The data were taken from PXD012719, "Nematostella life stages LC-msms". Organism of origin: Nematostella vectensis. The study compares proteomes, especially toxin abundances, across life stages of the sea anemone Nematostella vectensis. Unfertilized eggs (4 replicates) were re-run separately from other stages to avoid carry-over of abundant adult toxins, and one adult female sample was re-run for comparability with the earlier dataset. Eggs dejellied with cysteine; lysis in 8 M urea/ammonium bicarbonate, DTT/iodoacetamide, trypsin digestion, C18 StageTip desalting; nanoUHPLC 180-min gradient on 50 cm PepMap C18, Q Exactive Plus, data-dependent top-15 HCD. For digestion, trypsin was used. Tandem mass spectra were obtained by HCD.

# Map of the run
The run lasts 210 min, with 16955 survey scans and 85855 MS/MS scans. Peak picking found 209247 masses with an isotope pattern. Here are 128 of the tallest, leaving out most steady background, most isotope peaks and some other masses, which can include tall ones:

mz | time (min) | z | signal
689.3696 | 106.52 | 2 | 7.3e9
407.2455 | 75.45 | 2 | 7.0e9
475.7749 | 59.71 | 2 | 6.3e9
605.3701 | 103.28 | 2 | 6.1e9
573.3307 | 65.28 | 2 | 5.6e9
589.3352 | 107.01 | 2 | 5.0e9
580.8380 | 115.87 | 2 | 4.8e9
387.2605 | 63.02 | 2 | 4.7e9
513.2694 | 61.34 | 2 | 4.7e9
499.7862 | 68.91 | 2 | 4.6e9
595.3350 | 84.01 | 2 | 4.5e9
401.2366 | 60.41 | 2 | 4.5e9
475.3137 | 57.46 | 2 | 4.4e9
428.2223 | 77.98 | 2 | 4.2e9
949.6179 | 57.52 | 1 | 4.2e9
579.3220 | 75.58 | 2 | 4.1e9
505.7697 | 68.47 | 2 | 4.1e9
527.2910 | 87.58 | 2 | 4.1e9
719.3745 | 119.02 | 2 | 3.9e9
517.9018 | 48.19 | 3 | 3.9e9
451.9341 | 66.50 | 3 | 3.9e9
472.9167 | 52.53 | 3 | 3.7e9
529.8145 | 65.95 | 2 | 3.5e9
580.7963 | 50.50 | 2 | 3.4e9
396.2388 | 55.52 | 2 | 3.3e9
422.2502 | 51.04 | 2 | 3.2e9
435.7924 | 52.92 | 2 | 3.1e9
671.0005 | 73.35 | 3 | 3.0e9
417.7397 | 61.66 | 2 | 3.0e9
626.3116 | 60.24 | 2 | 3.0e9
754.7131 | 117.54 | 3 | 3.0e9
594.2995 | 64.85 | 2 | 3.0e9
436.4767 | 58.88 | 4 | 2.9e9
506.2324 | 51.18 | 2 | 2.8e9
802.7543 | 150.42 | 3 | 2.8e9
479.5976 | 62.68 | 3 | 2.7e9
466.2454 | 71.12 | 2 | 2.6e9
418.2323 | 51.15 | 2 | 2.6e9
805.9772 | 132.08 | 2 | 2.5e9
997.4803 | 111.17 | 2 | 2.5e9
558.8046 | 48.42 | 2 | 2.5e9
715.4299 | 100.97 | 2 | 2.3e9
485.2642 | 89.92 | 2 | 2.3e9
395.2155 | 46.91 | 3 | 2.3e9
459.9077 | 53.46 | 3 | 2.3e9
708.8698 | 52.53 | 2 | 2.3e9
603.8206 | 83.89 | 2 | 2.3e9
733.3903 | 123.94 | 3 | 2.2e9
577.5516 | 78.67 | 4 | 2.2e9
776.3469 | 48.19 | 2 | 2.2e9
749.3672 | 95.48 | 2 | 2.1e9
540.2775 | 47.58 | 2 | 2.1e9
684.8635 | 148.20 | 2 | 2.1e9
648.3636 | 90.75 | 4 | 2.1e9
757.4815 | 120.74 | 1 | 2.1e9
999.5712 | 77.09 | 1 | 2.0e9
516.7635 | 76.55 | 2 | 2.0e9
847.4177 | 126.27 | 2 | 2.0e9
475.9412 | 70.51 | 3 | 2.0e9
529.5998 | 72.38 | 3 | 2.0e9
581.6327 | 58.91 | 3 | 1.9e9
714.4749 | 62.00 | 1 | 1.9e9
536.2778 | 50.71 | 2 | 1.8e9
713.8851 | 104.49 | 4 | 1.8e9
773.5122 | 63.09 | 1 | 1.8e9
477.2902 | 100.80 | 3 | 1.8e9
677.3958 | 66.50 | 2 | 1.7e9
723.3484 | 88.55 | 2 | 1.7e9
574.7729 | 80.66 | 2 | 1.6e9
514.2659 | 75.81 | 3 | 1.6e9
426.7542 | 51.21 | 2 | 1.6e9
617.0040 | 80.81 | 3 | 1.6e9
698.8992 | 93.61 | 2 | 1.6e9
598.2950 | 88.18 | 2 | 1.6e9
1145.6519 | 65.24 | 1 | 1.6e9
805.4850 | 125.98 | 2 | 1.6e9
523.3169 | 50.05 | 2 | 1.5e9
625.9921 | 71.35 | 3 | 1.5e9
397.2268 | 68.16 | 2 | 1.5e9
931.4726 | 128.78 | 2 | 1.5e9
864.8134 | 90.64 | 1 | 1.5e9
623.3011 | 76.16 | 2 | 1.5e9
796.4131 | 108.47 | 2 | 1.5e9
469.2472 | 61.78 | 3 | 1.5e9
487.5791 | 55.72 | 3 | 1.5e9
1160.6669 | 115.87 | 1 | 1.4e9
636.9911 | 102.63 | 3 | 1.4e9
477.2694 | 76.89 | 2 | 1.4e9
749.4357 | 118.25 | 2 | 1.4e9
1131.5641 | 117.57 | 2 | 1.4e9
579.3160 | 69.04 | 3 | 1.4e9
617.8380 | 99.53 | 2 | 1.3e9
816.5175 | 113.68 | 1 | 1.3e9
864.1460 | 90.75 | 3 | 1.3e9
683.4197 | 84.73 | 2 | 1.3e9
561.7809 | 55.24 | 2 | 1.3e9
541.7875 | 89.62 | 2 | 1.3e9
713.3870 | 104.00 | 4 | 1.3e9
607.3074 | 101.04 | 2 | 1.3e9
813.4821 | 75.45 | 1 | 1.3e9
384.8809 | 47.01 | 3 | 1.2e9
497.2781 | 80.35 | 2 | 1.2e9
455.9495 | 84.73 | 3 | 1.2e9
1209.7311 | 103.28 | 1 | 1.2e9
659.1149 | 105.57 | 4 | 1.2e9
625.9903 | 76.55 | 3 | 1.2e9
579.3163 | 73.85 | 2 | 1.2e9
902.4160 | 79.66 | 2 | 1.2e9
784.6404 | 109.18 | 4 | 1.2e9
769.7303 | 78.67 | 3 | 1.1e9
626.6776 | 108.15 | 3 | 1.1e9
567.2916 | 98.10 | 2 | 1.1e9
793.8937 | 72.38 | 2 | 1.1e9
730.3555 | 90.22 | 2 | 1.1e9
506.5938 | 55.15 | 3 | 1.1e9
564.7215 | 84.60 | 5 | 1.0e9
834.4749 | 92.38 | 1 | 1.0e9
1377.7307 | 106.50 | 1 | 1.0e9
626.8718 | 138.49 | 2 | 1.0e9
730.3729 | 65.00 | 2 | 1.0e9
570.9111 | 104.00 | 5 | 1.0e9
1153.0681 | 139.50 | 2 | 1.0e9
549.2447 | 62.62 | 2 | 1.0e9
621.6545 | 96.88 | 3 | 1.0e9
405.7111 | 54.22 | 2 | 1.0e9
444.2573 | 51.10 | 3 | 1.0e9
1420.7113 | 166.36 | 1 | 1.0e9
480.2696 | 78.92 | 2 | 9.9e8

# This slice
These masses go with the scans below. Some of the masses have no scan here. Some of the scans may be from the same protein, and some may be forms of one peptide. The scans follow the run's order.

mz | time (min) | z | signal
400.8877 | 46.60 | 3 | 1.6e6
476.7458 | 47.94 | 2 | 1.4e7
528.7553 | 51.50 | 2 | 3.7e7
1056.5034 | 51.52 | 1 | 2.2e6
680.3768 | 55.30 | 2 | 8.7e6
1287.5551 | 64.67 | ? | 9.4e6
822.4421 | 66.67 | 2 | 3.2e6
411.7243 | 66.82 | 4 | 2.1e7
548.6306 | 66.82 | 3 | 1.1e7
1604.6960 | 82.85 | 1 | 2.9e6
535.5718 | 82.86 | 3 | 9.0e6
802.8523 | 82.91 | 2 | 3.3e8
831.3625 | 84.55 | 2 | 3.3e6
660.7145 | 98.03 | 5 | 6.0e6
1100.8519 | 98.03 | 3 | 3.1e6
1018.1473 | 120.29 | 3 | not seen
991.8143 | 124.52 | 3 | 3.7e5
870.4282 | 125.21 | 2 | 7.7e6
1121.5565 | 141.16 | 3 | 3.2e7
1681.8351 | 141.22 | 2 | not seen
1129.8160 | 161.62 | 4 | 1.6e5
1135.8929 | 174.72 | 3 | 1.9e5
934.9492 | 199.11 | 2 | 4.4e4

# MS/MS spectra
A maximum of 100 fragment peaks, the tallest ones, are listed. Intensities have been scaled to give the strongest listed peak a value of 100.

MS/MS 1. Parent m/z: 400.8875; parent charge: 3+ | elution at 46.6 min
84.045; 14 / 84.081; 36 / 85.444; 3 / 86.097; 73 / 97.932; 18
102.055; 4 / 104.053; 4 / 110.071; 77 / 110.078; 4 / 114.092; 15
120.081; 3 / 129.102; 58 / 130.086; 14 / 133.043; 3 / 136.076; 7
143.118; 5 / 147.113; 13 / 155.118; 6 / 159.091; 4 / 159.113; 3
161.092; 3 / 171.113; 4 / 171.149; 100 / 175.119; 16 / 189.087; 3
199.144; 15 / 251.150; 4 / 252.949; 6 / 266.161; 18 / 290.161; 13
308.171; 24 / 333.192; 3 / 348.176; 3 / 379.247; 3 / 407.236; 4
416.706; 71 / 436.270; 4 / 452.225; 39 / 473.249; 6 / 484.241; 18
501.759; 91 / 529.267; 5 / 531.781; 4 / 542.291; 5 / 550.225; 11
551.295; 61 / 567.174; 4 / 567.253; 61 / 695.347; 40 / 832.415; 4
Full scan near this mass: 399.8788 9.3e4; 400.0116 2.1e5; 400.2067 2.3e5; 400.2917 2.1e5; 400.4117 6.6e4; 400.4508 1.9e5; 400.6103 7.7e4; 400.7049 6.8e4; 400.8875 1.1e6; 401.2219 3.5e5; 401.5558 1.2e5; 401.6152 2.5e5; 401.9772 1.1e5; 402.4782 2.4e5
Peptide: VVGLHKN[Deamidated]GYGR
How sure: very strong, 99%
Also possible: none in contention
Source protein: Uncharacterized protein (NEMVEDRAFT_v1g60452, A7T4G1)
Peak annotations: a2 171.15, y9²⁺ 501.76, H immonium 110.07, L/I immonium 86.10, y7²⁺ 416.71, y10²⁺ 551.30, y5 567.25, y6 695.35, y4 452.23, K-NH3 immonium 84.08, internal GLH 308.17, internal HK 266.16, y1 175.12, b2 199.14, y5-NH3 550.23, Y immonium 136.08, y8²⁺ 473.25, internal GL-CO 143.12, internal LH 251.15, internal GL 171.11, internal GLHK 436.27, y6²⁺ 348.18, internal LHK 379.25

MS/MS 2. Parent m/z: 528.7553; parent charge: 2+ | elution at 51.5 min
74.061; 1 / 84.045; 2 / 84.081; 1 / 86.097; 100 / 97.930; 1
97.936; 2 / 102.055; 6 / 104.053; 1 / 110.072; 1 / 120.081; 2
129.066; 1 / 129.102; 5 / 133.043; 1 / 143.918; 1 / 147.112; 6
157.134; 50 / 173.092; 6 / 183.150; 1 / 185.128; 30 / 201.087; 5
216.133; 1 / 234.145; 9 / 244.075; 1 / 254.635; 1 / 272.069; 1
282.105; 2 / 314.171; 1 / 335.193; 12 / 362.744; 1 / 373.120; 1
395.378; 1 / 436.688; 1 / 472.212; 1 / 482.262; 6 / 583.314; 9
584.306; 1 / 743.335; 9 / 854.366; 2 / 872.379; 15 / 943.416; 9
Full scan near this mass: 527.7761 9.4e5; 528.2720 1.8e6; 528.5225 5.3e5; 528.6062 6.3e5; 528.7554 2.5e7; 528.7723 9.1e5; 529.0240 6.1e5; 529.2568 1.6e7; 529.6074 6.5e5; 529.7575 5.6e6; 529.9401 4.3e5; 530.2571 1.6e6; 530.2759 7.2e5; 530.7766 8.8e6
Peptide: LAEC[Carbamidomethyl]TFTSK
How sure: very strong, 99%
Also possible: none in contention
Source protein: Uncharacterized protein (NEMVEDRAFT_v1g60452, A7T4G1)
Peak annotations: L/I immonium 86.10, a2 157.13, b2 185.13, y7 872.38, y3 335.19, y6 743.34, y8 943.42, y2 234.15, y5 583.31, internal AE-CO 173.09, y4 482.26, E immonium 102.06, y1 147.11, y1-H2O 129.10, internal AE 201.09, E-H2O immonium 84.05, y7-H2O 854.37, F immonium 120.08, K-NH3 immonium 84.08, C(cam) immonium 133.04, b3 314.17, y7²⁺ 436.69, T immonium 74.06, y2-H2O 216.13, y8²⁺ 472.21

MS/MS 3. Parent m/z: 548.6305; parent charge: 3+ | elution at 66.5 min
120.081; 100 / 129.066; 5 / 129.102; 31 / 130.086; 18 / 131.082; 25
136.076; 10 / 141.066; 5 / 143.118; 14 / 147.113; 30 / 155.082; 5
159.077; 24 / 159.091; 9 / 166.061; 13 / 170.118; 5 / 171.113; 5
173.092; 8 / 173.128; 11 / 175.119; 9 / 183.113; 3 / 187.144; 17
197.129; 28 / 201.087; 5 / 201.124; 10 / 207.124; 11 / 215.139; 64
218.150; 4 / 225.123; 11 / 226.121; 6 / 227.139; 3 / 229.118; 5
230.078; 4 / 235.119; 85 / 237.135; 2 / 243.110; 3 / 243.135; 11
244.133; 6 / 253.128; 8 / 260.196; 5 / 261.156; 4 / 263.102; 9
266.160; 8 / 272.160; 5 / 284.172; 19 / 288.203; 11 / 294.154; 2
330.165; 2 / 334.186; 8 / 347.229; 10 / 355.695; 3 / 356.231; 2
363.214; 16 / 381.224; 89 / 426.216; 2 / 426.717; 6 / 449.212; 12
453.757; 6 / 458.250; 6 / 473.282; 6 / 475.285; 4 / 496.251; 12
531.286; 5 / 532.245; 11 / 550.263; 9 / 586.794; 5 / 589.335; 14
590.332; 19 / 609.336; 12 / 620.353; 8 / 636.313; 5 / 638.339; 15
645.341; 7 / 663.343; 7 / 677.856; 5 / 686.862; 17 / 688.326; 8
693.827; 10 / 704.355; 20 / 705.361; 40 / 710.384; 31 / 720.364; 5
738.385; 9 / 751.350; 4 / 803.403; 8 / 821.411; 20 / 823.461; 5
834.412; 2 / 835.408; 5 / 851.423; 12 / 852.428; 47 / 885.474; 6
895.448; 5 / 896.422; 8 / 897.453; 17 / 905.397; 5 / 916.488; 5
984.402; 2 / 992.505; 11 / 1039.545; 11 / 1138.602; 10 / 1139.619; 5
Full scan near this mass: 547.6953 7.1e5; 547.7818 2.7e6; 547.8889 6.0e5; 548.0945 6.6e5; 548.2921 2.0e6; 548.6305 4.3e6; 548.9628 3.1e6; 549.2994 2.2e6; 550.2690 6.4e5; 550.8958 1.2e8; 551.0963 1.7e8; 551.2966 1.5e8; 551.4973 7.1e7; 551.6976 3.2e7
Peptide: SAIPHVDTITIDPHK
How sure: very strong, 99%
Also possible: none in contention
Source protein: Uncharacterized protein (NEMVEDRAFT_v1g60452, A7T4G1)
Peak annotations: y3 381.22, y1-H2O 129.10, y6 710.38, y1 147.11, a2 131.08, b2 159.08, b8 821.41, y2 284.17, y1-NH3 130.09, y12²⁺ 686.86, y3-H2O 363.21, y11²⁺ 638.34, y4 496.25, y5 609.34, internal PHVD 449.21, y9 1039.55, y10 1138.60, internal PHVDT 550.26, b8-H2O 803.40, y2-H2O 266.16, internal PHV 334.19, internal PHVDTI 663.34, y8-H2O²⁺ 453.76, y12-H2O²⁺ 677.86, b2-H2O 141.07, b9-H2O 916.49, y7 823.46, b7 720.36, b3 272.16, y6²⁺ 355.70, internal DTI 330.17

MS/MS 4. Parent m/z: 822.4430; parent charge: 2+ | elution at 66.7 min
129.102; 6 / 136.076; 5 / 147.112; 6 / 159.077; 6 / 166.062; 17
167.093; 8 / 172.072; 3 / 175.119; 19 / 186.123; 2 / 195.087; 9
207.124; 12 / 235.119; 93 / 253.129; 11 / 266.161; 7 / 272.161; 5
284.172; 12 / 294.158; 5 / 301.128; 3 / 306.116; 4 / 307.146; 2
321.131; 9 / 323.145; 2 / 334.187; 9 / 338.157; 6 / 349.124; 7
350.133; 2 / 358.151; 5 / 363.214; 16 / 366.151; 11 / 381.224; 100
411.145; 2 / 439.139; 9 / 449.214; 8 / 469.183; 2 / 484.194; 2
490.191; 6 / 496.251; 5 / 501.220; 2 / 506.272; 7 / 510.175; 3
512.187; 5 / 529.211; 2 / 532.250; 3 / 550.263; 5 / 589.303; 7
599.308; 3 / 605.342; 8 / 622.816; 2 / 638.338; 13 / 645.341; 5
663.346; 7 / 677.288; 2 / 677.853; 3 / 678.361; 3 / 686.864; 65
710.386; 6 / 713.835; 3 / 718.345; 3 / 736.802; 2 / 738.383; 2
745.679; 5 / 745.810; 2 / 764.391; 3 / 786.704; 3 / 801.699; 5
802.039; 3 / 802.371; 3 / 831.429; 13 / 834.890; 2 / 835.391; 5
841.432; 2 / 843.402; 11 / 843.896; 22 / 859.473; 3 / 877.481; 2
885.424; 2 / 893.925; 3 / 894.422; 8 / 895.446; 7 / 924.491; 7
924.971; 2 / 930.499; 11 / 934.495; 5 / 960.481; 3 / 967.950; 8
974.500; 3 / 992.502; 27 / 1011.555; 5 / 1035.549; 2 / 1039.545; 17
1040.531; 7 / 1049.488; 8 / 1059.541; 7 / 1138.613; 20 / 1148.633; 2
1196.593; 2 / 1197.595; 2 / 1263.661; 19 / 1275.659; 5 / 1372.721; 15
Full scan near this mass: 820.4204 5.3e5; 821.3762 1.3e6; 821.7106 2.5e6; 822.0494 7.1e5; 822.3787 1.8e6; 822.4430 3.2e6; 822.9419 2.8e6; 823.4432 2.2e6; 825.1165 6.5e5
The same neutral mass as scan 3, at another charge and at about the same time. The peaks in common include scan 3's y2, y3, y4, y6, y9, y10, y11²⁺ and y12²⁺.
Peptide: SAIPHVDTITIDPHK
How sure: very strong, 99%
Also possible: none in contention
Source protein: Uncharacterized protein (NEMVEDRAFT_v1g60452, A7T4G1)
Peak annotations: y3 381.22, y12²⁺ 686.86, y10 1138.61, b12 1263.66, y9 1039.55, y3-H2O 363.21, y12 1372.72, y11²⁺ 638.34, y2 284.17, internal PHV 334.19, internal PHVD 449.21, b6 605.34, y2-H2O 266.16, internal PHVDTI 663.35, b5 506.27, y1-H2O 129.10, b2 159.08, y1 147.11, y6 710.39, y11 1275.66, y4 496.25, internal PHVDT 550.26, b9 934.50, b3 272.16, b11 1148.63, b10 1035.55

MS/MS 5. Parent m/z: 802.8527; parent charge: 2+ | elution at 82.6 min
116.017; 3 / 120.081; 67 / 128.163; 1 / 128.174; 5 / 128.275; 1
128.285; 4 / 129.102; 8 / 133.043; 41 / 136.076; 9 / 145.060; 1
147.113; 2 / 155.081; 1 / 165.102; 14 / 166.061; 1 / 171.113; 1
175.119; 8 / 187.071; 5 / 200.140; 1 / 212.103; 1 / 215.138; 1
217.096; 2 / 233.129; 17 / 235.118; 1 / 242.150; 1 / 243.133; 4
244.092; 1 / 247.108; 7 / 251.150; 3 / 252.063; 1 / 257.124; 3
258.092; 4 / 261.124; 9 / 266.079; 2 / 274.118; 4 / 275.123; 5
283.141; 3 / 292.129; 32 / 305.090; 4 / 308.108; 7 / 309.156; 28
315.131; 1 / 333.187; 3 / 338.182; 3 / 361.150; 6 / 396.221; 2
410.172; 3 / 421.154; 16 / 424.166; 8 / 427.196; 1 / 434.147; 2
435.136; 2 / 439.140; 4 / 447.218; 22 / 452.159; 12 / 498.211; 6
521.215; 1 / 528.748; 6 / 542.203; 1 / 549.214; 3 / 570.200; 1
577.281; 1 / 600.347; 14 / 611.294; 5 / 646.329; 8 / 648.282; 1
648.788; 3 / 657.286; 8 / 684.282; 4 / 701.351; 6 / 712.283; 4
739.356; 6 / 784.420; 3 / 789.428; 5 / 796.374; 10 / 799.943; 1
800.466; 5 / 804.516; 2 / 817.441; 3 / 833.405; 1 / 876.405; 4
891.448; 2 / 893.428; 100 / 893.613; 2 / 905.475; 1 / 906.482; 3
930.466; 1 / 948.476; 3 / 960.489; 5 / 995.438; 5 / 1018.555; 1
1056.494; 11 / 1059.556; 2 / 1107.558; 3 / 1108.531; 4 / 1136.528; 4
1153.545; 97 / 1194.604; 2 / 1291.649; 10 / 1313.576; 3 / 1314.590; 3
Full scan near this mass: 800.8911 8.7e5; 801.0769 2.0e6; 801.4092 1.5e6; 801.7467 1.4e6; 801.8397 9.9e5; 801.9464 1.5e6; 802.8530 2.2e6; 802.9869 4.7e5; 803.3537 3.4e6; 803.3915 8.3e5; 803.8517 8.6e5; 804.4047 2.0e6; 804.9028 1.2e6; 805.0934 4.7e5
Peptide: SGFC[Carbamidomethyl]PYPGGAIC[Carbamidomethyl]YR
How sure: very strong, 99%
Also possible: none in contention
Source protein: Uncharacterized protein (NEMVEDRAFT_v1g60452, A7T4G1)
Peak annotations: y8 893.43, y10 1153.55, F immonium 120.08, C(cam) immonium 133.04, b3 292.13, y8²⁺ 447.22, internal PY-CO 233.13, internal C[Carbamidomethyl]PY 421.15, b4 452.16, y9 1056.49, y7 796.37, Y immonium 136.08, internal PY 261.12, y11²⁺ 657.29, y1 175.12, a4 424.17, internal FC[Carbamidomethyl] 308.11, y3 498.21, y6 739.36, y9²⁺ 528.75, y4 611.29, y8-NH3 876.41, internal C[Carbamidomethyl]P 258.09, b3-H2O 274.12, a6 684.28, y10-NH3 1136.53, b6 712.28, internal PGGA 283.14, y11+i 1314.59, b5 549.21, y11-NH3²⁺ 648.79, y11 1313.58, y2 338.18, internal PGGAI 396.22, b4-H2O 434.15, internal PG 155.08, y10²⁺ 577.28, internal PGG 212.10, internal GAI 242.15, a5 521.22, b2 145.06

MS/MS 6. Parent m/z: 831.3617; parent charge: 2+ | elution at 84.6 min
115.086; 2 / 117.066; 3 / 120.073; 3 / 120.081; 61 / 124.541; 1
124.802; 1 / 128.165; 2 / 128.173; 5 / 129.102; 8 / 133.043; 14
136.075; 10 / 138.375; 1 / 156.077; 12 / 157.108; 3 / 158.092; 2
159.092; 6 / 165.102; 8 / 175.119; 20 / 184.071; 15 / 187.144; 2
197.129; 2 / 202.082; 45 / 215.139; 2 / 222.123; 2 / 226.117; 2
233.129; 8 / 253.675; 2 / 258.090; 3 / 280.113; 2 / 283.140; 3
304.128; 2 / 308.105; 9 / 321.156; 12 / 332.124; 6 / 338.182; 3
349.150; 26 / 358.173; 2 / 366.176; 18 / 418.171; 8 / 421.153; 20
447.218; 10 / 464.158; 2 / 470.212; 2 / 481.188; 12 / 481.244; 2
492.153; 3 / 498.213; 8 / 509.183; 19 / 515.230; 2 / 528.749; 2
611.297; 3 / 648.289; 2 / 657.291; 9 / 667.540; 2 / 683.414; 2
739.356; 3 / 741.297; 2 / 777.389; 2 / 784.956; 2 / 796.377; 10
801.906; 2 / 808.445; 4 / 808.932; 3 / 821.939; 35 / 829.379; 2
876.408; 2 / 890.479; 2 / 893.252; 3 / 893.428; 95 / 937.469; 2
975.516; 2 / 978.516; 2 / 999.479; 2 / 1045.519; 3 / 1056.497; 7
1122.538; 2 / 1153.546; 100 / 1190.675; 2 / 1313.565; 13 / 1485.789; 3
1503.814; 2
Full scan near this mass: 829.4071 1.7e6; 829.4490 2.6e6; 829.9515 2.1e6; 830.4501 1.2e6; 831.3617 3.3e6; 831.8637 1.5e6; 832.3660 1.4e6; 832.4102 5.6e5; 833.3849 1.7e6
Relative to scan 5, the neutral mass is about 57.02 Da heavier. Recurring here: that scan's y7, y8, y8²⁺, y9, y9²⁺, y10, y11 and y11²⁺. Moved by the same mass: scan 5's b2 to 202.08, b3 to 349.15, b4 to 509.18.
Peptide: [Carbamidomethyl]-SGFC[Carbamidomethyl]PYPGGAIC[Carbamidomethyl]YR
How sure: moderate, 70%
Also possible: another sequence or form (very weak, 30%)
Source protein: Uncharacterized protein (NEMVEDRAFT_v1g60452, A7T4G1), if the peptide is right
Peak annotations: y10 1153.55, y8 893.43, F immonium 120.08, b2 202.08, b3 349.15, internal C[Carbamidomethyl]PY 421.15, y1 175.12, b4 509.18, b2-H2O 184.07, C(cam) immonium 133.04, y11 1313.57, a3 321.16, y3-NH3 481.19, Y immonium 136.08, y8²⁺ 447.22, y7 796.38, internal FC[Carbamidomethyl] 308.11, y11²⁺ 657.29, y3 498.21, y9 1056.50, a1 117.07, y6 739.36, internal C[Carbamidomethyl]P 258.09, y2 338.18, internal PGGA 283.14, y1-H2O 157.11, y4 611.30, y9²⁺ 528.75, y1-NH3 158.09, y8-NH3 876.41, internal FC[Carbamidomethyl]-CO 280.11, internal PYP 358.17

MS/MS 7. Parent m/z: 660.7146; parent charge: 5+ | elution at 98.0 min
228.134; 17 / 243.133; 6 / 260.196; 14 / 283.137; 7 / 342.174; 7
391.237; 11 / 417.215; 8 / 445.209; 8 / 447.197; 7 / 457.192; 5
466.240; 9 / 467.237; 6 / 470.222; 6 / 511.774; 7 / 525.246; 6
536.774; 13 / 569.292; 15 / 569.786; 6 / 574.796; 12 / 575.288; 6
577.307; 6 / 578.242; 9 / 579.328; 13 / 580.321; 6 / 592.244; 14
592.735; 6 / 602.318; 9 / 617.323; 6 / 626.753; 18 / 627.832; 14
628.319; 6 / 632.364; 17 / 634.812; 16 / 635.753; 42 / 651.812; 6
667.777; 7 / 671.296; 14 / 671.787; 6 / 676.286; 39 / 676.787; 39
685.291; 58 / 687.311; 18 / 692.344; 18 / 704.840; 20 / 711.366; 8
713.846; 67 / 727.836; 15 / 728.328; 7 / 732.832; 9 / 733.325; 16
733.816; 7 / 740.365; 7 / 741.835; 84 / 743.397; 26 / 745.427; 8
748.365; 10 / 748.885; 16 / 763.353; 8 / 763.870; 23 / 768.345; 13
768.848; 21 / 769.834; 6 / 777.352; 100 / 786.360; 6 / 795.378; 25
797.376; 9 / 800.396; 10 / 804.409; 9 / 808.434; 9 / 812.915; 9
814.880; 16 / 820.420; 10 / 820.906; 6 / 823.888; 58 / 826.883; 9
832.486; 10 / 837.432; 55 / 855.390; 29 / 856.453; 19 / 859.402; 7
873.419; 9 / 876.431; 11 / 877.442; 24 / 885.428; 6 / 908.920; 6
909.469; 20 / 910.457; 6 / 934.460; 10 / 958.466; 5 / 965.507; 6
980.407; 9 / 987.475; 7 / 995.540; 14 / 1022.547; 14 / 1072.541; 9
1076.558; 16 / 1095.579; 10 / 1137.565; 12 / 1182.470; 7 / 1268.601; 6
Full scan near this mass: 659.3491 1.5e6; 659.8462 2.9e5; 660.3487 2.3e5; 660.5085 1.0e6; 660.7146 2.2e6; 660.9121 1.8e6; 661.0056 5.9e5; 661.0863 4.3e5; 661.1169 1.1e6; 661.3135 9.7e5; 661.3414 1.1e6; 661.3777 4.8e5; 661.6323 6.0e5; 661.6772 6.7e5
Peptide: C[Carbamidomethyl]GNKNEDLDHSVLAVGYGTMDGKPYWMIK selected as M+1
How sure: very strong, 99%
Also possible: none in contention
Source protein: Counting factor associated protein D (NEMVEDRAFT_v1g185623, A7S4P4)
Peak annotations: b14²⁺ 777.35, b13²⁺ 741.84, y12²⁺ 713.85, y14²⁺ 823.89, b12²⁺ 685.29, y6 837.43, b11²⁺ 635.75, b12-NH3²⁺ 676.79, b12-H2O²⁺ 676.29, b16²⁺ 855.39, y13²⁺ 795.38, b14-NH3²⁺ 768.85, y12-H2O²⁺ 704.84, b11-H2O²⁺ 626.75, internal AVG 228.13, y14-H2O²⁺ 814.88, b13-NH3²⁺ 733.33, y10²⁺ 634.81, y9²⁺ 569.29, y8 1022.55, y2 260.20, b10²⁺ 592.24, b14-H2O²⁺ 768.35, y9 1137.57, y3 391.24, internal PYWM 578.24, b15²⁺ 826.88, b13-H2O²⁺ 732.83, y15²⁺ 873.42, y8²⁺ 511.77, y4 577.31, y13-H2O²⁺ 786.36, y10 1268.60, b12³⁺ 457.19

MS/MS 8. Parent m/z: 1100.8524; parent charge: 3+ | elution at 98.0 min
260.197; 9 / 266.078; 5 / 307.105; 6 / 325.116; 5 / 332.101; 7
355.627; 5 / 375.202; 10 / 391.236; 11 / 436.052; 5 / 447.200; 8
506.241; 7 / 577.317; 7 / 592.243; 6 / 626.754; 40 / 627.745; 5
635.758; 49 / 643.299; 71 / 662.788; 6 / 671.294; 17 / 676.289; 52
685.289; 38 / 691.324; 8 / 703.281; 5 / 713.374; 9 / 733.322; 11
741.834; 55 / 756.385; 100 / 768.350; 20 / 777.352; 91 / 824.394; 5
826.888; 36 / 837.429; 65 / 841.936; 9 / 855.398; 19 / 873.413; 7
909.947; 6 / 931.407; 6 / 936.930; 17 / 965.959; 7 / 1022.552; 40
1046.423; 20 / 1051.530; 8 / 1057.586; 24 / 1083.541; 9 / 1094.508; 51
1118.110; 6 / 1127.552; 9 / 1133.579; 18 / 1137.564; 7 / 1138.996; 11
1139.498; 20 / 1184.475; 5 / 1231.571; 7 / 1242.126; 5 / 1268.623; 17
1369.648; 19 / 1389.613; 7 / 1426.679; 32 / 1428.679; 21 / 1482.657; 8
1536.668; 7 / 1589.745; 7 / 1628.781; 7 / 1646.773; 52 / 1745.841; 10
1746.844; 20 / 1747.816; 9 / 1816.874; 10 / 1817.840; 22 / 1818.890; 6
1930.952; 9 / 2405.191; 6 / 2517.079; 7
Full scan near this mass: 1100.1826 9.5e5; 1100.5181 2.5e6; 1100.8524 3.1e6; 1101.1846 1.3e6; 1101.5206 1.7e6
Peptide: C[Carbamidomethyl]GNKNEDLDHSVLAVGYGTMDGKPYWMIK selected as M+2
How sure: very strong, 99%
Also possible: none in contention
Source protein: Counting factor associated protein D (NEMVEDRAFT_v1g185623, A7S4P4)
Peak annotations: b14²⁺ 777.35, y6 837.43, b13²⁺ 741.83, b12-H2O²⁺ 676.29, y14 1646.77, prec-NH3³⁺ 1094.51, b11²⁺ 635.76, b11-H2O²⁺ 626.75, y8 1022.55, b12²⁺ 685.29, b15²⁺ 826.89, y12 1426.68, b9 1046.42, b14-H2O²⁺ 768.35, b21²⁺+i 1139.50, y15+i 1746.84, b16²⁺ 855.40, y11 1369.65, y10 1268.62, b17²⁺ 936.93, b13-NH3²⁺ 733.32, y3 391.24, b21²⁺ 1139.00, y15 1745.84, y16 1816.87, y2 260.20, internal PYWMI 691.32, b13 1482.66, internal PYW 447.20, b3 332.10, y9 1137.56, y14-H2O 1628.78, y15²⁺ 873.41, b23²⁺ 1231.57, y4 577.32, y13 1589.75, b14-NH3 1536.67, b8 931.41, b10²⁺ 592.24, b6 703.28

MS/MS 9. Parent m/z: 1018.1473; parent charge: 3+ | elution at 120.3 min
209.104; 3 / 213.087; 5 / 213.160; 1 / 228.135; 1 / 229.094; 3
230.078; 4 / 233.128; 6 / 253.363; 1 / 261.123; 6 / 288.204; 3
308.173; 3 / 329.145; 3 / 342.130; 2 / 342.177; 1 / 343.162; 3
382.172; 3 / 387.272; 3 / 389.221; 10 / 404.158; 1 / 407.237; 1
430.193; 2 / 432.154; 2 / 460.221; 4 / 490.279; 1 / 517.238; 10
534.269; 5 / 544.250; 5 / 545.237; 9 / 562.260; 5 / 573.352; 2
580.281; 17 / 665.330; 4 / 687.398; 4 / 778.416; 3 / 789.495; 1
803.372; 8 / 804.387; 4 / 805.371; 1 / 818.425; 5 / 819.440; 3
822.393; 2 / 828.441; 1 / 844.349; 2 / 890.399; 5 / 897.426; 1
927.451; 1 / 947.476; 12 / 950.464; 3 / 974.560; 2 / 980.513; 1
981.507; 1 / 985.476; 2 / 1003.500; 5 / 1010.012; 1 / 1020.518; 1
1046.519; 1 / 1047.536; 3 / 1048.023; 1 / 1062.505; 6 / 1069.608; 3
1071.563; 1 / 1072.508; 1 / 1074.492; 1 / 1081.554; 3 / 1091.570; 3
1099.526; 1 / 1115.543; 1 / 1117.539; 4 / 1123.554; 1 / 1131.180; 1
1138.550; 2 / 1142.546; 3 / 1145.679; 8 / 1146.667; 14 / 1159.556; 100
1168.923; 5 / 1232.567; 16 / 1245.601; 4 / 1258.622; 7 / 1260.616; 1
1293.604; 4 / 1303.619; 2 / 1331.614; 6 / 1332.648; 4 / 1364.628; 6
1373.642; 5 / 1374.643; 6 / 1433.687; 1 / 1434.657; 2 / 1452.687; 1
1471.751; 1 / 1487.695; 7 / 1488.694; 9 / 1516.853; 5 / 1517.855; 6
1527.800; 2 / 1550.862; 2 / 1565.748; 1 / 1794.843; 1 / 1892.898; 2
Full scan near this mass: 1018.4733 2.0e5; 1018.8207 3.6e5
Peptide: GYNGGLPYKPDMASINDVPDEMNWVIR selected as M+1
How sure: very strong, 99%
Also possible: none in contention
Source protein: Counting factor associated protein D (NEMVEDRAFT_v1g185623, A7S4P4)
Peak annotations: y9 1159.56, y9²⁺ 580.28, y7 947.48, internal PYK 389.22, y26-H2O²⁺ 1488.69, b6-NH3 545.24, y12 1487.70, y10 1258.62, y8 1062.51, b13 1364.63, internal PY 261.12, internal PY-CO 233.13, y11+i 1374.64, y11 1373.64, y6 818.43, b6 562.26, b6-H2O 544.25, a6 534.27, internal PD 213.09, b12 1293.60, y5 687.40, internal ND 230.08, y21²⁺ 1245.60, y2 288.20, internal IND 343.16, internal NDV 329.15, internal NGG 229.09, y9-NH3 1142.55, b9 950.46, b10 1047.54, y3 387.27, b5-NH3 432.15, internal PDE 342.13, b18 1892.90, internal SIND 430.19, b8 822.39, y4 573.35, b14-NH3 1434.66, internal IN 228.14, internal VI 213.16, internal NGGL 342.18, b17²⁺ 897.43, y19²⁺ 1115.54

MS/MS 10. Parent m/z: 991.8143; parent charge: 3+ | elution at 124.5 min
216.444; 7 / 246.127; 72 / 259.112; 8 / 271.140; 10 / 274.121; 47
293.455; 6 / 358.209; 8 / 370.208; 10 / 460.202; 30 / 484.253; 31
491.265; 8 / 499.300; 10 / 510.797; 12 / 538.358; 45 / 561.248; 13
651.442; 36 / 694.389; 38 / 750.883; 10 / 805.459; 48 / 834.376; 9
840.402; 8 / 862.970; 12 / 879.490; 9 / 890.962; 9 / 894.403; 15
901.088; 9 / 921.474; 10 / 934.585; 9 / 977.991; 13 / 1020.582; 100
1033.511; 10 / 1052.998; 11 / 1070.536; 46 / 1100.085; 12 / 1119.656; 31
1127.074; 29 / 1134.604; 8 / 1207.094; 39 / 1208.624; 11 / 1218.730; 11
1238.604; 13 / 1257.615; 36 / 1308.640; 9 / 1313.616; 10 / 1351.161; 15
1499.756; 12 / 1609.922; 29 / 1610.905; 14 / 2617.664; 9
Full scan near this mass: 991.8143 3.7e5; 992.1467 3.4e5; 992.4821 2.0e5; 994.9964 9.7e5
Peptide: C[Carbamidomethyl]LWTC[Carbamidomethyl]LGQDDDPFFVVPTKPLPPDR
How sure: very strong, 99%
Also possible: none in contention
Source protein: Uncharacterized protein (NEMVEDRAFT_v1g60452, A7T4G1)
Peak annotations: y9 1020.58, a2 246.13, y14²⁺ 805.46, b2 274.12, y19²⁺ 1070.54, y21²⁺ 1207.09, y6 694.39, y22²⁺ 1257.62, y10 1119.66, y4 484.25, b3 460.20, y20²⁺ 1127.07, y14 1609.92, y17²⁺ 977.99, b4 561.25, y9²⁺ 510.80, y15²⁺ 862.97, y11 1218.73, y18-NH3²⁺ 1033.51, b6 834.38, internal PFFV 491.27

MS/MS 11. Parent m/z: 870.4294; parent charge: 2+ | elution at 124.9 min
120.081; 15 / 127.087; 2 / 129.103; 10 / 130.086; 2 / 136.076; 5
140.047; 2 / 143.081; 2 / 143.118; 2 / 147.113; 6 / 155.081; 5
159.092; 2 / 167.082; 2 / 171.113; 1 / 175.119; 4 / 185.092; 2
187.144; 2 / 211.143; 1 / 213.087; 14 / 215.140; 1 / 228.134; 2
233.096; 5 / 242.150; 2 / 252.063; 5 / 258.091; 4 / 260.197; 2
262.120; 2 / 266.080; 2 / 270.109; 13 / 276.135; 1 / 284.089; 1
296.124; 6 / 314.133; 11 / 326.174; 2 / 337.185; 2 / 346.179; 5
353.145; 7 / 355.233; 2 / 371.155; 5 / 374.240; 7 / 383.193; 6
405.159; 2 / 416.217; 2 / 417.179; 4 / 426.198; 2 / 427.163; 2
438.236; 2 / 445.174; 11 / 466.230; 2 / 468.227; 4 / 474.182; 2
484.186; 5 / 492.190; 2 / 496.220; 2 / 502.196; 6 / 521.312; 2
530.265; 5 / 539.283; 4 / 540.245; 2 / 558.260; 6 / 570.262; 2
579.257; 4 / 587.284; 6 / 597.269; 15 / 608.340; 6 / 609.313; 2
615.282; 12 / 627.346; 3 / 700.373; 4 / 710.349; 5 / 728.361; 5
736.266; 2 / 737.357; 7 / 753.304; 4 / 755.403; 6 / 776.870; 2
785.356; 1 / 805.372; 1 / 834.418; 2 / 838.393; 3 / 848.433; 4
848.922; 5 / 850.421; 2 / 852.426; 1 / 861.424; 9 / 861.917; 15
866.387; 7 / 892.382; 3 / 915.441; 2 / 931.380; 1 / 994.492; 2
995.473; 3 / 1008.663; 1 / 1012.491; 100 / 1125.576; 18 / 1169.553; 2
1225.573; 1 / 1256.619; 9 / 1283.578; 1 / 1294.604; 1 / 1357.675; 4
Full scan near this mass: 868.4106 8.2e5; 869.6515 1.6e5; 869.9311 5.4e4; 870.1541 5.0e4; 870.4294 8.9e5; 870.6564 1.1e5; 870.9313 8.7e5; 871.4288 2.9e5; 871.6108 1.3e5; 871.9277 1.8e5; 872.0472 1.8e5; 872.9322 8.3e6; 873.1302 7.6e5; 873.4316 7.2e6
Peptide: IGPDTMIPC[Carbamidomethyl]FSFNLK
How sure: very strong, 99%
Also possible: none in contention
Source protein: Uncharacterized protein (NEMVEDRAFT_v1g60452, A7T4G1)
Peak annotations: y8 1012.49, y9 1125.58, prec-NH3²⁺ 861.92, F immonium 120.08, b6-H2O 597.27, internal PD 213.09, internal GPD 270.11, b6 615.28, internal PDTM 445.17, internal PDT 314.13, y1-H2O 129.10, prec-H2O²⁺ 861.42, y10 1256.62, y3 374.24, b4 383.19, a6 587.28, internal PDT-H2O 296.12, y1 147.11, y6 755.40, internal PDTMI 558.26, y5 608.34, internal TM 233.10, b7-H2O 710.35, internal GP 155.08, b7 728.36, internal TMI 346.18, internal GPDT 371.16, internal PC[Carbamidomethyl]FSFN 753.30, y11 1357.68, internal PC[Carbamidomethyl] 258.09, a7 700.37, y8-NH3 995.47, y1-NH3 130.09, internal PC[Carbamidomethyl]F 405.16, y13-NH3²⁺ 776.87, y7 915.44, internal FSFN 496.22, internal PD-CO 185.09, internal FN 262.12, internal NL 228.13, y2 260.20, a2 143.12, internal GP-CO 127.09, internal PC[Carbamidomethyl]FS 492.19, y4 521.31, b5-H2O 466.23, internal IP 211.14, b2 171.11, y14-NH3²⁺ 805.37

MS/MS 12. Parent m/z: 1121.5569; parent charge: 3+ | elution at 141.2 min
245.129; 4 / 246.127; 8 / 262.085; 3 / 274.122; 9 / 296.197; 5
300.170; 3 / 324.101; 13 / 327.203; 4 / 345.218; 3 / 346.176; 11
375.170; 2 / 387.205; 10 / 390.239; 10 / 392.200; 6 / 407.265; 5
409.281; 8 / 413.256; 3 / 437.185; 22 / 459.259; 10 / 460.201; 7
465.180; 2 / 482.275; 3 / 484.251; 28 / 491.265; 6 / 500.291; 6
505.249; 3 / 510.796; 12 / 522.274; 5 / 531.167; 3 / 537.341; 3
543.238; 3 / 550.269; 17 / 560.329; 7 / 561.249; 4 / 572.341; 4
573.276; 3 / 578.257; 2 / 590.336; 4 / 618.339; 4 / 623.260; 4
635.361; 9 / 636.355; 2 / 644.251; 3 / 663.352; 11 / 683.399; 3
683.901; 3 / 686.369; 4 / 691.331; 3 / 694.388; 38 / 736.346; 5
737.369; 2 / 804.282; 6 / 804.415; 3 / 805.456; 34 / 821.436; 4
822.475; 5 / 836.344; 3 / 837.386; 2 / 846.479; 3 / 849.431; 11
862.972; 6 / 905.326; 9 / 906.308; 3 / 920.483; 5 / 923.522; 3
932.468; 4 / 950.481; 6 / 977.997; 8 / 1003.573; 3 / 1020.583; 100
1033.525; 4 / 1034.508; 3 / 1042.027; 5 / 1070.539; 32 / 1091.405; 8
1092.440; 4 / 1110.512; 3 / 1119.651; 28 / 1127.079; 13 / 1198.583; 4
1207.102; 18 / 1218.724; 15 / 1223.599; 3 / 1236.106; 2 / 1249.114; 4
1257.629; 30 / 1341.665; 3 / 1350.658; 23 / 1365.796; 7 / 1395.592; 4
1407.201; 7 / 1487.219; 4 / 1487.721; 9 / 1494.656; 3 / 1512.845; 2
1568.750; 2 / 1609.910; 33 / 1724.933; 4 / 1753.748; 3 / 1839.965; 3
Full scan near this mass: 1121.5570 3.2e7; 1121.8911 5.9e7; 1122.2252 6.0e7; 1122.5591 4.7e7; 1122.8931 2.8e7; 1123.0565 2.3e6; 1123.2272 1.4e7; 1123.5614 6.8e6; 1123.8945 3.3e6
Against scan 10, the neutral mass is about 389.23 Da heavier. Recurring here: that scan's y14, y14²⁺, y15²⁺, y17²⁺, y19²⁺, y20²⁺, y21²⁺ and y22²⁺. Moved by the same mass: scan 10's b2 to 663.35 (b5 here), b3 to 849.43 (b6 here), b4 to 950.48 (b7 here), b6 to 1223.60 (b9 here).
Peptide: LLYC[Carbamidomethyl]LWTC[Carbamidomethyl]LGQDDDPFFVVPTKPLPPDR
How sure: very strong, 99%
Also possible: none in contention
Source protein: Uncharacterized protein (NEMVEDRAFT_v1g60452, A7T4G1)
Peak annotations: y9 1020.58, y6 694.39, y14²⁺ 805.46, y14 1609.91, y19²⁺ 1070.54, y22²⁺ 1257.63, y4 484.25, y10 1119.65, y23²⁺ 1350.66, internal LYC[Carbamidomethyl] 437.19, y21²⁺ 1207.10, b4 550.27, y11 1218.72, internal YC[Carbamidomethyl] 324.10, y20²⁺ 1127.08, y9²⁺ 510.80, b6 849.43, b5 663.35, b3 390.24, internal C[Carbamidomethyl]L 274.12, a5 635.36, y25²⁺+i 1487.72, y17²⁺ 978.00, internal C[Carbamidomethyl]L-CO 246.13, y12 1365.80, y10²⁺ 560.33, y24²⁺ 1407.20, internal C[Carbamidomethyl]LW 460.20, y15²⁺ 862.97, b7 950.48, internal PFFV 491.27, internal PFF 392.20, y7 822.48, y16²⁺ 920.48, internal VVP 296.20, a4 522.27, y18²⁺ 1042.03, internal PFFVV 590.34, a6 821.44, internal YC[Carbamidomethyl]LW 623.26, internal C[Carbamidomethyl]LWT 561.25, y15 1724.93, y21-NH3²⁺ 1198.58, internal PTK 327.20, b7-H2O 932.47, y22-NH3²⁺ 1249.11, y25²⁺ 1487.22, internal PF 245.13, b8 1110.51, y23-H2O²⁺ 1341.67, internal TC[Carbamidomethyl] 262.09, b9 1223.60, internal PTKPL 537.34, internal LW 300.17, y16 1839.97, y12²⁺+i 683.90, y12²⁺ 683.40, b14 1753.75, y26²⁺ 1568.75, internal TC[Carbamidomethyl]L 375.17, y13 1512.85

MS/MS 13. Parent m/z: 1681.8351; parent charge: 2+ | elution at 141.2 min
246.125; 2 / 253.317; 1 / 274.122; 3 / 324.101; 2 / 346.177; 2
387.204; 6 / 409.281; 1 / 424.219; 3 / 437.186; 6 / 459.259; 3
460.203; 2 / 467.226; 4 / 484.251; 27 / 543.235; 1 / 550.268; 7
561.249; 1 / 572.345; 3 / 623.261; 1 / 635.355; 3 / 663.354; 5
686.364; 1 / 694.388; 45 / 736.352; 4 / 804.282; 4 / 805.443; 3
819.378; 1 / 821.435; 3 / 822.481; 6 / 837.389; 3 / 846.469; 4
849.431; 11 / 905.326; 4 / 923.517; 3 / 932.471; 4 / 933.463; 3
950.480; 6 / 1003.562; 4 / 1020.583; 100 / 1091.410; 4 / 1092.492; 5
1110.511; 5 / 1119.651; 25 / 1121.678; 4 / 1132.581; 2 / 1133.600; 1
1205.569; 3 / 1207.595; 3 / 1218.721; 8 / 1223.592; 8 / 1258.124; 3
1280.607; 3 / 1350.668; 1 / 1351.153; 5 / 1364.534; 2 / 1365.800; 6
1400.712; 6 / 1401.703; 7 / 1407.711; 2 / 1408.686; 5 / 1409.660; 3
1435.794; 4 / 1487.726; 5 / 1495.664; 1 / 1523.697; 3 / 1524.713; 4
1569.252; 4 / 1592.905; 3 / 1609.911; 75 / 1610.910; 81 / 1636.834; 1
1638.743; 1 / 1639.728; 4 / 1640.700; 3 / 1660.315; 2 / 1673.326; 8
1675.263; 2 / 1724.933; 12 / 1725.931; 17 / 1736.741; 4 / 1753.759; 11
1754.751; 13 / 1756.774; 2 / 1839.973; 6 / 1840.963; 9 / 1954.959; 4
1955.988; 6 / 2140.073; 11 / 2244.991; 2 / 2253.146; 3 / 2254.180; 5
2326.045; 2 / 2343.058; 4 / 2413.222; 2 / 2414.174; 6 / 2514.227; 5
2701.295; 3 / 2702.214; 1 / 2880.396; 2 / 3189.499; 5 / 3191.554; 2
Same neutral mass as scan 12, in a different charge state and at about the same time. The peaks in common include that scan's y9, y10, y11, y12, y14, y15, y16 and y23²⁺.
Peptide: LLYC[Carbamidomethyl]LWTC[Carbamidomethyl]LGQDDDPFFVVPTKPLPPDR
How sure: very strong, 99%
Also possible: none in contention
Source protein: Uncharacterized protein (NEMVEDRAFT_v1g60452, A7T4G1)
Peak annotations: y9 1020.58, y14+i 1610.91, y14 1609.91, y6 694.39, y4 484.25, y10 1119.65, y15+i 1725.93, b14+i 1754.75, y15 1724.93, y19 2140.07, b14 1753.76, b6 849.43, y16+i 1840.96, b9 1223.59, prec-NH3²⁺ 1673.33, y11 1218.72, b4 550.27, b7 950.48, y3 387.20, internal LYC[Carbamidomethyl] 437.19, y16 1839.97, y7 822.48, y12 1365.80, b8-H2O 1092.49, b5 663.35, b8 1110.51, y22 2514.23, b11 1408.69, b7-H2O 932.47, b14-NH3 1736.74, y4-NH3 467.23, b19 2343.06, y9-NH3 1003.56, b12+i 1524.71, y8 923.52, y20 2253.15, a6 821.44, a5 635.36, y14-NH3 1592.91, b10 1280.61, b9-H2O 1205.57, b12 1523.70, internal C[Carbamidomethyl]L 274.12, b19-NH3 2326.05, internal YC[Carbamidomethyl] 324.10, internal C[Carbamidomethyl]L-CO 246.13, internal C[Carbamidomethyl]LW 460.20, y23²⁺ 1350.67, internal C[Carbamidomethyl]LWT 561.25, internal YC[Carbamidomethyl]LW 623.26, b13 1638.74

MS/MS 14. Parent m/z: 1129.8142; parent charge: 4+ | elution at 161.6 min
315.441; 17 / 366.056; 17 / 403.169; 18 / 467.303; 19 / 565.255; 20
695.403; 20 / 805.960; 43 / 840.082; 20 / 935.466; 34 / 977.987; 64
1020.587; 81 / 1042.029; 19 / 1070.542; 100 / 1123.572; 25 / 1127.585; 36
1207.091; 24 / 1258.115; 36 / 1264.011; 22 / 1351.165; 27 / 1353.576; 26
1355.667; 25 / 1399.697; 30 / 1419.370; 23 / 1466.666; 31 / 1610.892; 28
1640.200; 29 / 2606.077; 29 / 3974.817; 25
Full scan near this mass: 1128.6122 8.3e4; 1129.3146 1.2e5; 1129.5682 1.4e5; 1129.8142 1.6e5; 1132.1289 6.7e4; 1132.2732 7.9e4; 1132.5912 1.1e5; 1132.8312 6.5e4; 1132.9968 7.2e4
Peptide: ILAEC[Carbamidomethyl]TFTSKLLYC[Carbamidomethyl]LWTC[Carbamidomethyl]LGQDDDPFFVVPTKPLPPDR selected as M+3
How sure: weak, 60%
Also possible: another sequence or form (weak, 40%)
Source protein: Uncharacterized protein (NEMVEDRAFT_v1g60452, A7T4G1), if the peptide is right
Peak annotations: y19²⁺ 1070.54, y9 1020.59, y17²⁺ 977.99, y21²⁺ 1207.09, y18²⁺ 1042.03

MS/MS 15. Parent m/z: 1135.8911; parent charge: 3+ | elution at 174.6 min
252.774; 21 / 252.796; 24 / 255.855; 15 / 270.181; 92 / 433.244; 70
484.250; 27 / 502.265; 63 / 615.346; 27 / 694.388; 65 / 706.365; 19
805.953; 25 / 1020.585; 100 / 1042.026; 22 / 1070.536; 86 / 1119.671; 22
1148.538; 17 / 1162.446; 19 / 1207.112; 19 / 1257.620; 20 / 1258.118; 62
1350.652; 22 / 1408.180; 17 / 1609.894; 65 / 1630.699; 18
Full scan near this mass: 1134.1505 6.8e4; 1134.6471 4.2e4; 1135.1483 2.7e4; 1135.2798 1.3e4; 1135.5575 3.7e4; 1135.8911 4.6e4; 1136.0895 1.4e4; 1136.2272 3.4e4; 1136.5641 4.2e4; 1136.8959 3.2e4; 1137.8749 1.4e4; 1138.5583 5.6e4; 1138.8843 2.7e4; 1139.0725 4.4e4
Peptide: [Carbamyl]-LLYC[Carbamidomethyl]LWTC[Carbamidomethyl]LGQDDDPFFVVPTKPLPPDR
How sure: very weak, 35%
Also possible: another sequence or form (moderate, 65%)
Source protein: Uncharacterized protein (NEMVEDRAFT_v1g60452, A7T4G1), if the peptide is right
Peak annotations: y9 1020.59, b2 270.18, y19²⁺ 1070.54, b3 433.24, y6 694.39, y14 1609.89, y4 484.25, y23²⁺ 1350.65, y18²⁺ 1042.03, y22²⁺ 1257.62, b5 706.37

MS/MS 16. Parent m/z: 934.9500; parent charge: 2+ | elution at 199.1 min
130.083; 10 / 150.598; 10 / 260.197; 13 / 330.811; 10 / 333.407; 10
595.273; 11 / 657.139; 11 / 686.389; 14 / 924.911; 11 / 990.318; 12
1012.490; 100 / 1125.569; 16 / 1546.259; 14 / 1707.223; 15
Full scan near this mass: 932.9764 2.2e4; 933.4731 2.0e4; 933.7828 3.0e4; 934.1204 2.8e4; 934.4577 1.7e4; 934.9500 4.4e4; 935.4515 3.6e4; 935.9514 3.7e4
Against scan 11, the neutral mass is about 129.04 Da heavier. Shared peaks include scan 11's y2, y8 and y9.
Peptide: EIGPDTMIPC[Carbamidomethyl]FSFNLK
How sure: weak, 60%
Also possible: another sequence or form (weak, 40%)
Source protein: Uncharacterized protein (NEMVEDRAFT_v1g60452, A7T4G1), if the peptide is right
Peak annotations: y8 1012.49, y9 1125.57, y2 260.20, b6-H2O 595.27

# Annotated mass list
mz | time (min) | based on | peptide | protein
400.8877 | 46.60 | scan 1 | VVGLHKN[Deamidated]GYGR | Uncharacterized protein (A7T4G1)
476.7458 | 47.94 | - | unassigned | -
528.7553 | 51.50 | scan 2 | LAEC[Carbamidomethyl]TFTSK | Uncharacterized protein (A7T4G1)
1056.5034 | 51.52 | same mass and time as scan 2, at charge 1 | LAEC[Carbamidomethyl]TFTSK | Uncharacterized protein (A7T4G1)
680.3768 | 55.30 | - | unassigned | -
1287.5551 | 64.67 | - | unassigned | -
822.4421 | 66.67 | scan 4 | SAIPHVDTITIDPHK | Uncharacterized protein (A7T4G1)
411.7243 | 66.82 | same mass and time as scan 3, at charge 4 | SAIPHVDTITIDPHK | Uncharacterized protein (A7T4G1)
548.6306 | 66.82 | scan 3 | SAIPHVDTITIDPHK | Uncharacterized protein (A7T4G1)
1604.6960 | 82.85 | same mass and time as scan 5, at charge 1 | SGFC[Carbamidomethyl]PYPGGAIC[Carbamidomethyl]YR | Uncharacterized protein (A7T4G1)
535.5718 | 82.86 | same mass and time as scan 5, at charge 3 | SGFC[Carbamidomethyl]PYPGGAIC[Carbamidomethyl]YR | Uncharacterized protein (A7T4G1)
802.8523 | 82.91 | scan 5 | SGFC[Carbamidomethyl]PYPGGAIC[Carbamidomethyl]YR | Uncharacterized protein (A7T4G1)
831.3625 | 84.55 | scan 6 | [Carbamidomethyl]-SGFC[Carbamidomethyl]PYPGGAIC[Carbamidomethyl]YR (uncertain) | Uncharacterized protein (A7T4G1), if the peptide is right
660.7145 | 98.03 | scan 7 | C[Carbamidomethyl]GNKNEDLDHSVLAVGYGTMDGKPYWMIK selected as M+1 | Counting factor associated protein D (A7S4P4)
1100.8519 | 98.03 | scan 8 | C[Carbamidomethyl]GNKNEDLDHSVLAVGYGTMDGKPYWMIK selected as M+2 | Counting factor associated protein D (A7S4P4)
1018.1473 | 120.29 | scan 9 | GYNGGLPYKPDMASINDVPDEMNWVIR selected as M+1 | Counting factor associated protein D (A7S4P4)
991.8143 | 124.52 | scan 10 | C[Carbamidomethyl]LWTC[Carbamidomethyl]LGQDDDPFFVVPTKPLPPDR | Uncharacterized protein (A7T4G1)
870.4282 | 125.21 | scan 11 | IGPDTMIPC[Carbamidomethyl]FSFNLK | Uncharacterized protein (A7T4G1)
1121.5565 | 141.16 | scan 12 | LLYC[Carbamidomethyl]LWTC[Carbamidomethyl]LGQDDDPFFVVPTKPLPPDR | Uncharacterized protein (A7T4G1)
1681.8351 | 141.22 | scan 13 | LLYC[Carbamidomethyl]LWTC[Carbamidomethyl]LGQDDDPFFVVPTKPLPPDR | Uncharacterized protein (A7T4G1)
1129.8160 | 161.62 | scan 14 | ILAEC[Carbamidomethyl]TFTSKLLYC[Carbamidomethyl]LWTC[Carbamidomethyl]LGQDDDPFFVVPTKPLPPDR selected as M+3 (uncertain) | Uncharacterized protein (A7T4G1), if the peptide is right
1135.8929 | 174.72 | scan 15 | [Carbamyl]-LLYC[Carbamidomethyl]LWTC[Carbamidomethyl]LGQDDDPFFVVPTKPLPPDR (only a guess) | Uncharacterized protein (A7T4G1), if the peptide is right
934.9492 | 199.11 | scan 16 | EIGPDTMIPC[Carbamidomethyl]FSFNLK (uncertain) | Uncharacterized protein (A7T4G1), if the peptide is right

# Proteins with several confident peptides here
- Scans 1, 2, 3, 4, 5, 10, 11, 12 and 13: 7 peptides of Uncharacterized protein (NEMVEDRAFT_v1g60452, A7T4G1). These scans cover residues 415-443, 489-499, 501-537 and 577-591 of its 592 residues. Scans 6, 14, 15 and 16 may belong here too.
- Scans 7, 8 and 9: 2 peptides of Counting factor associated protein D (NEMVEDRAFT_v1g185623, A7S4P4). These scans cover residues 312-338 and 486-514 of its 548 residues.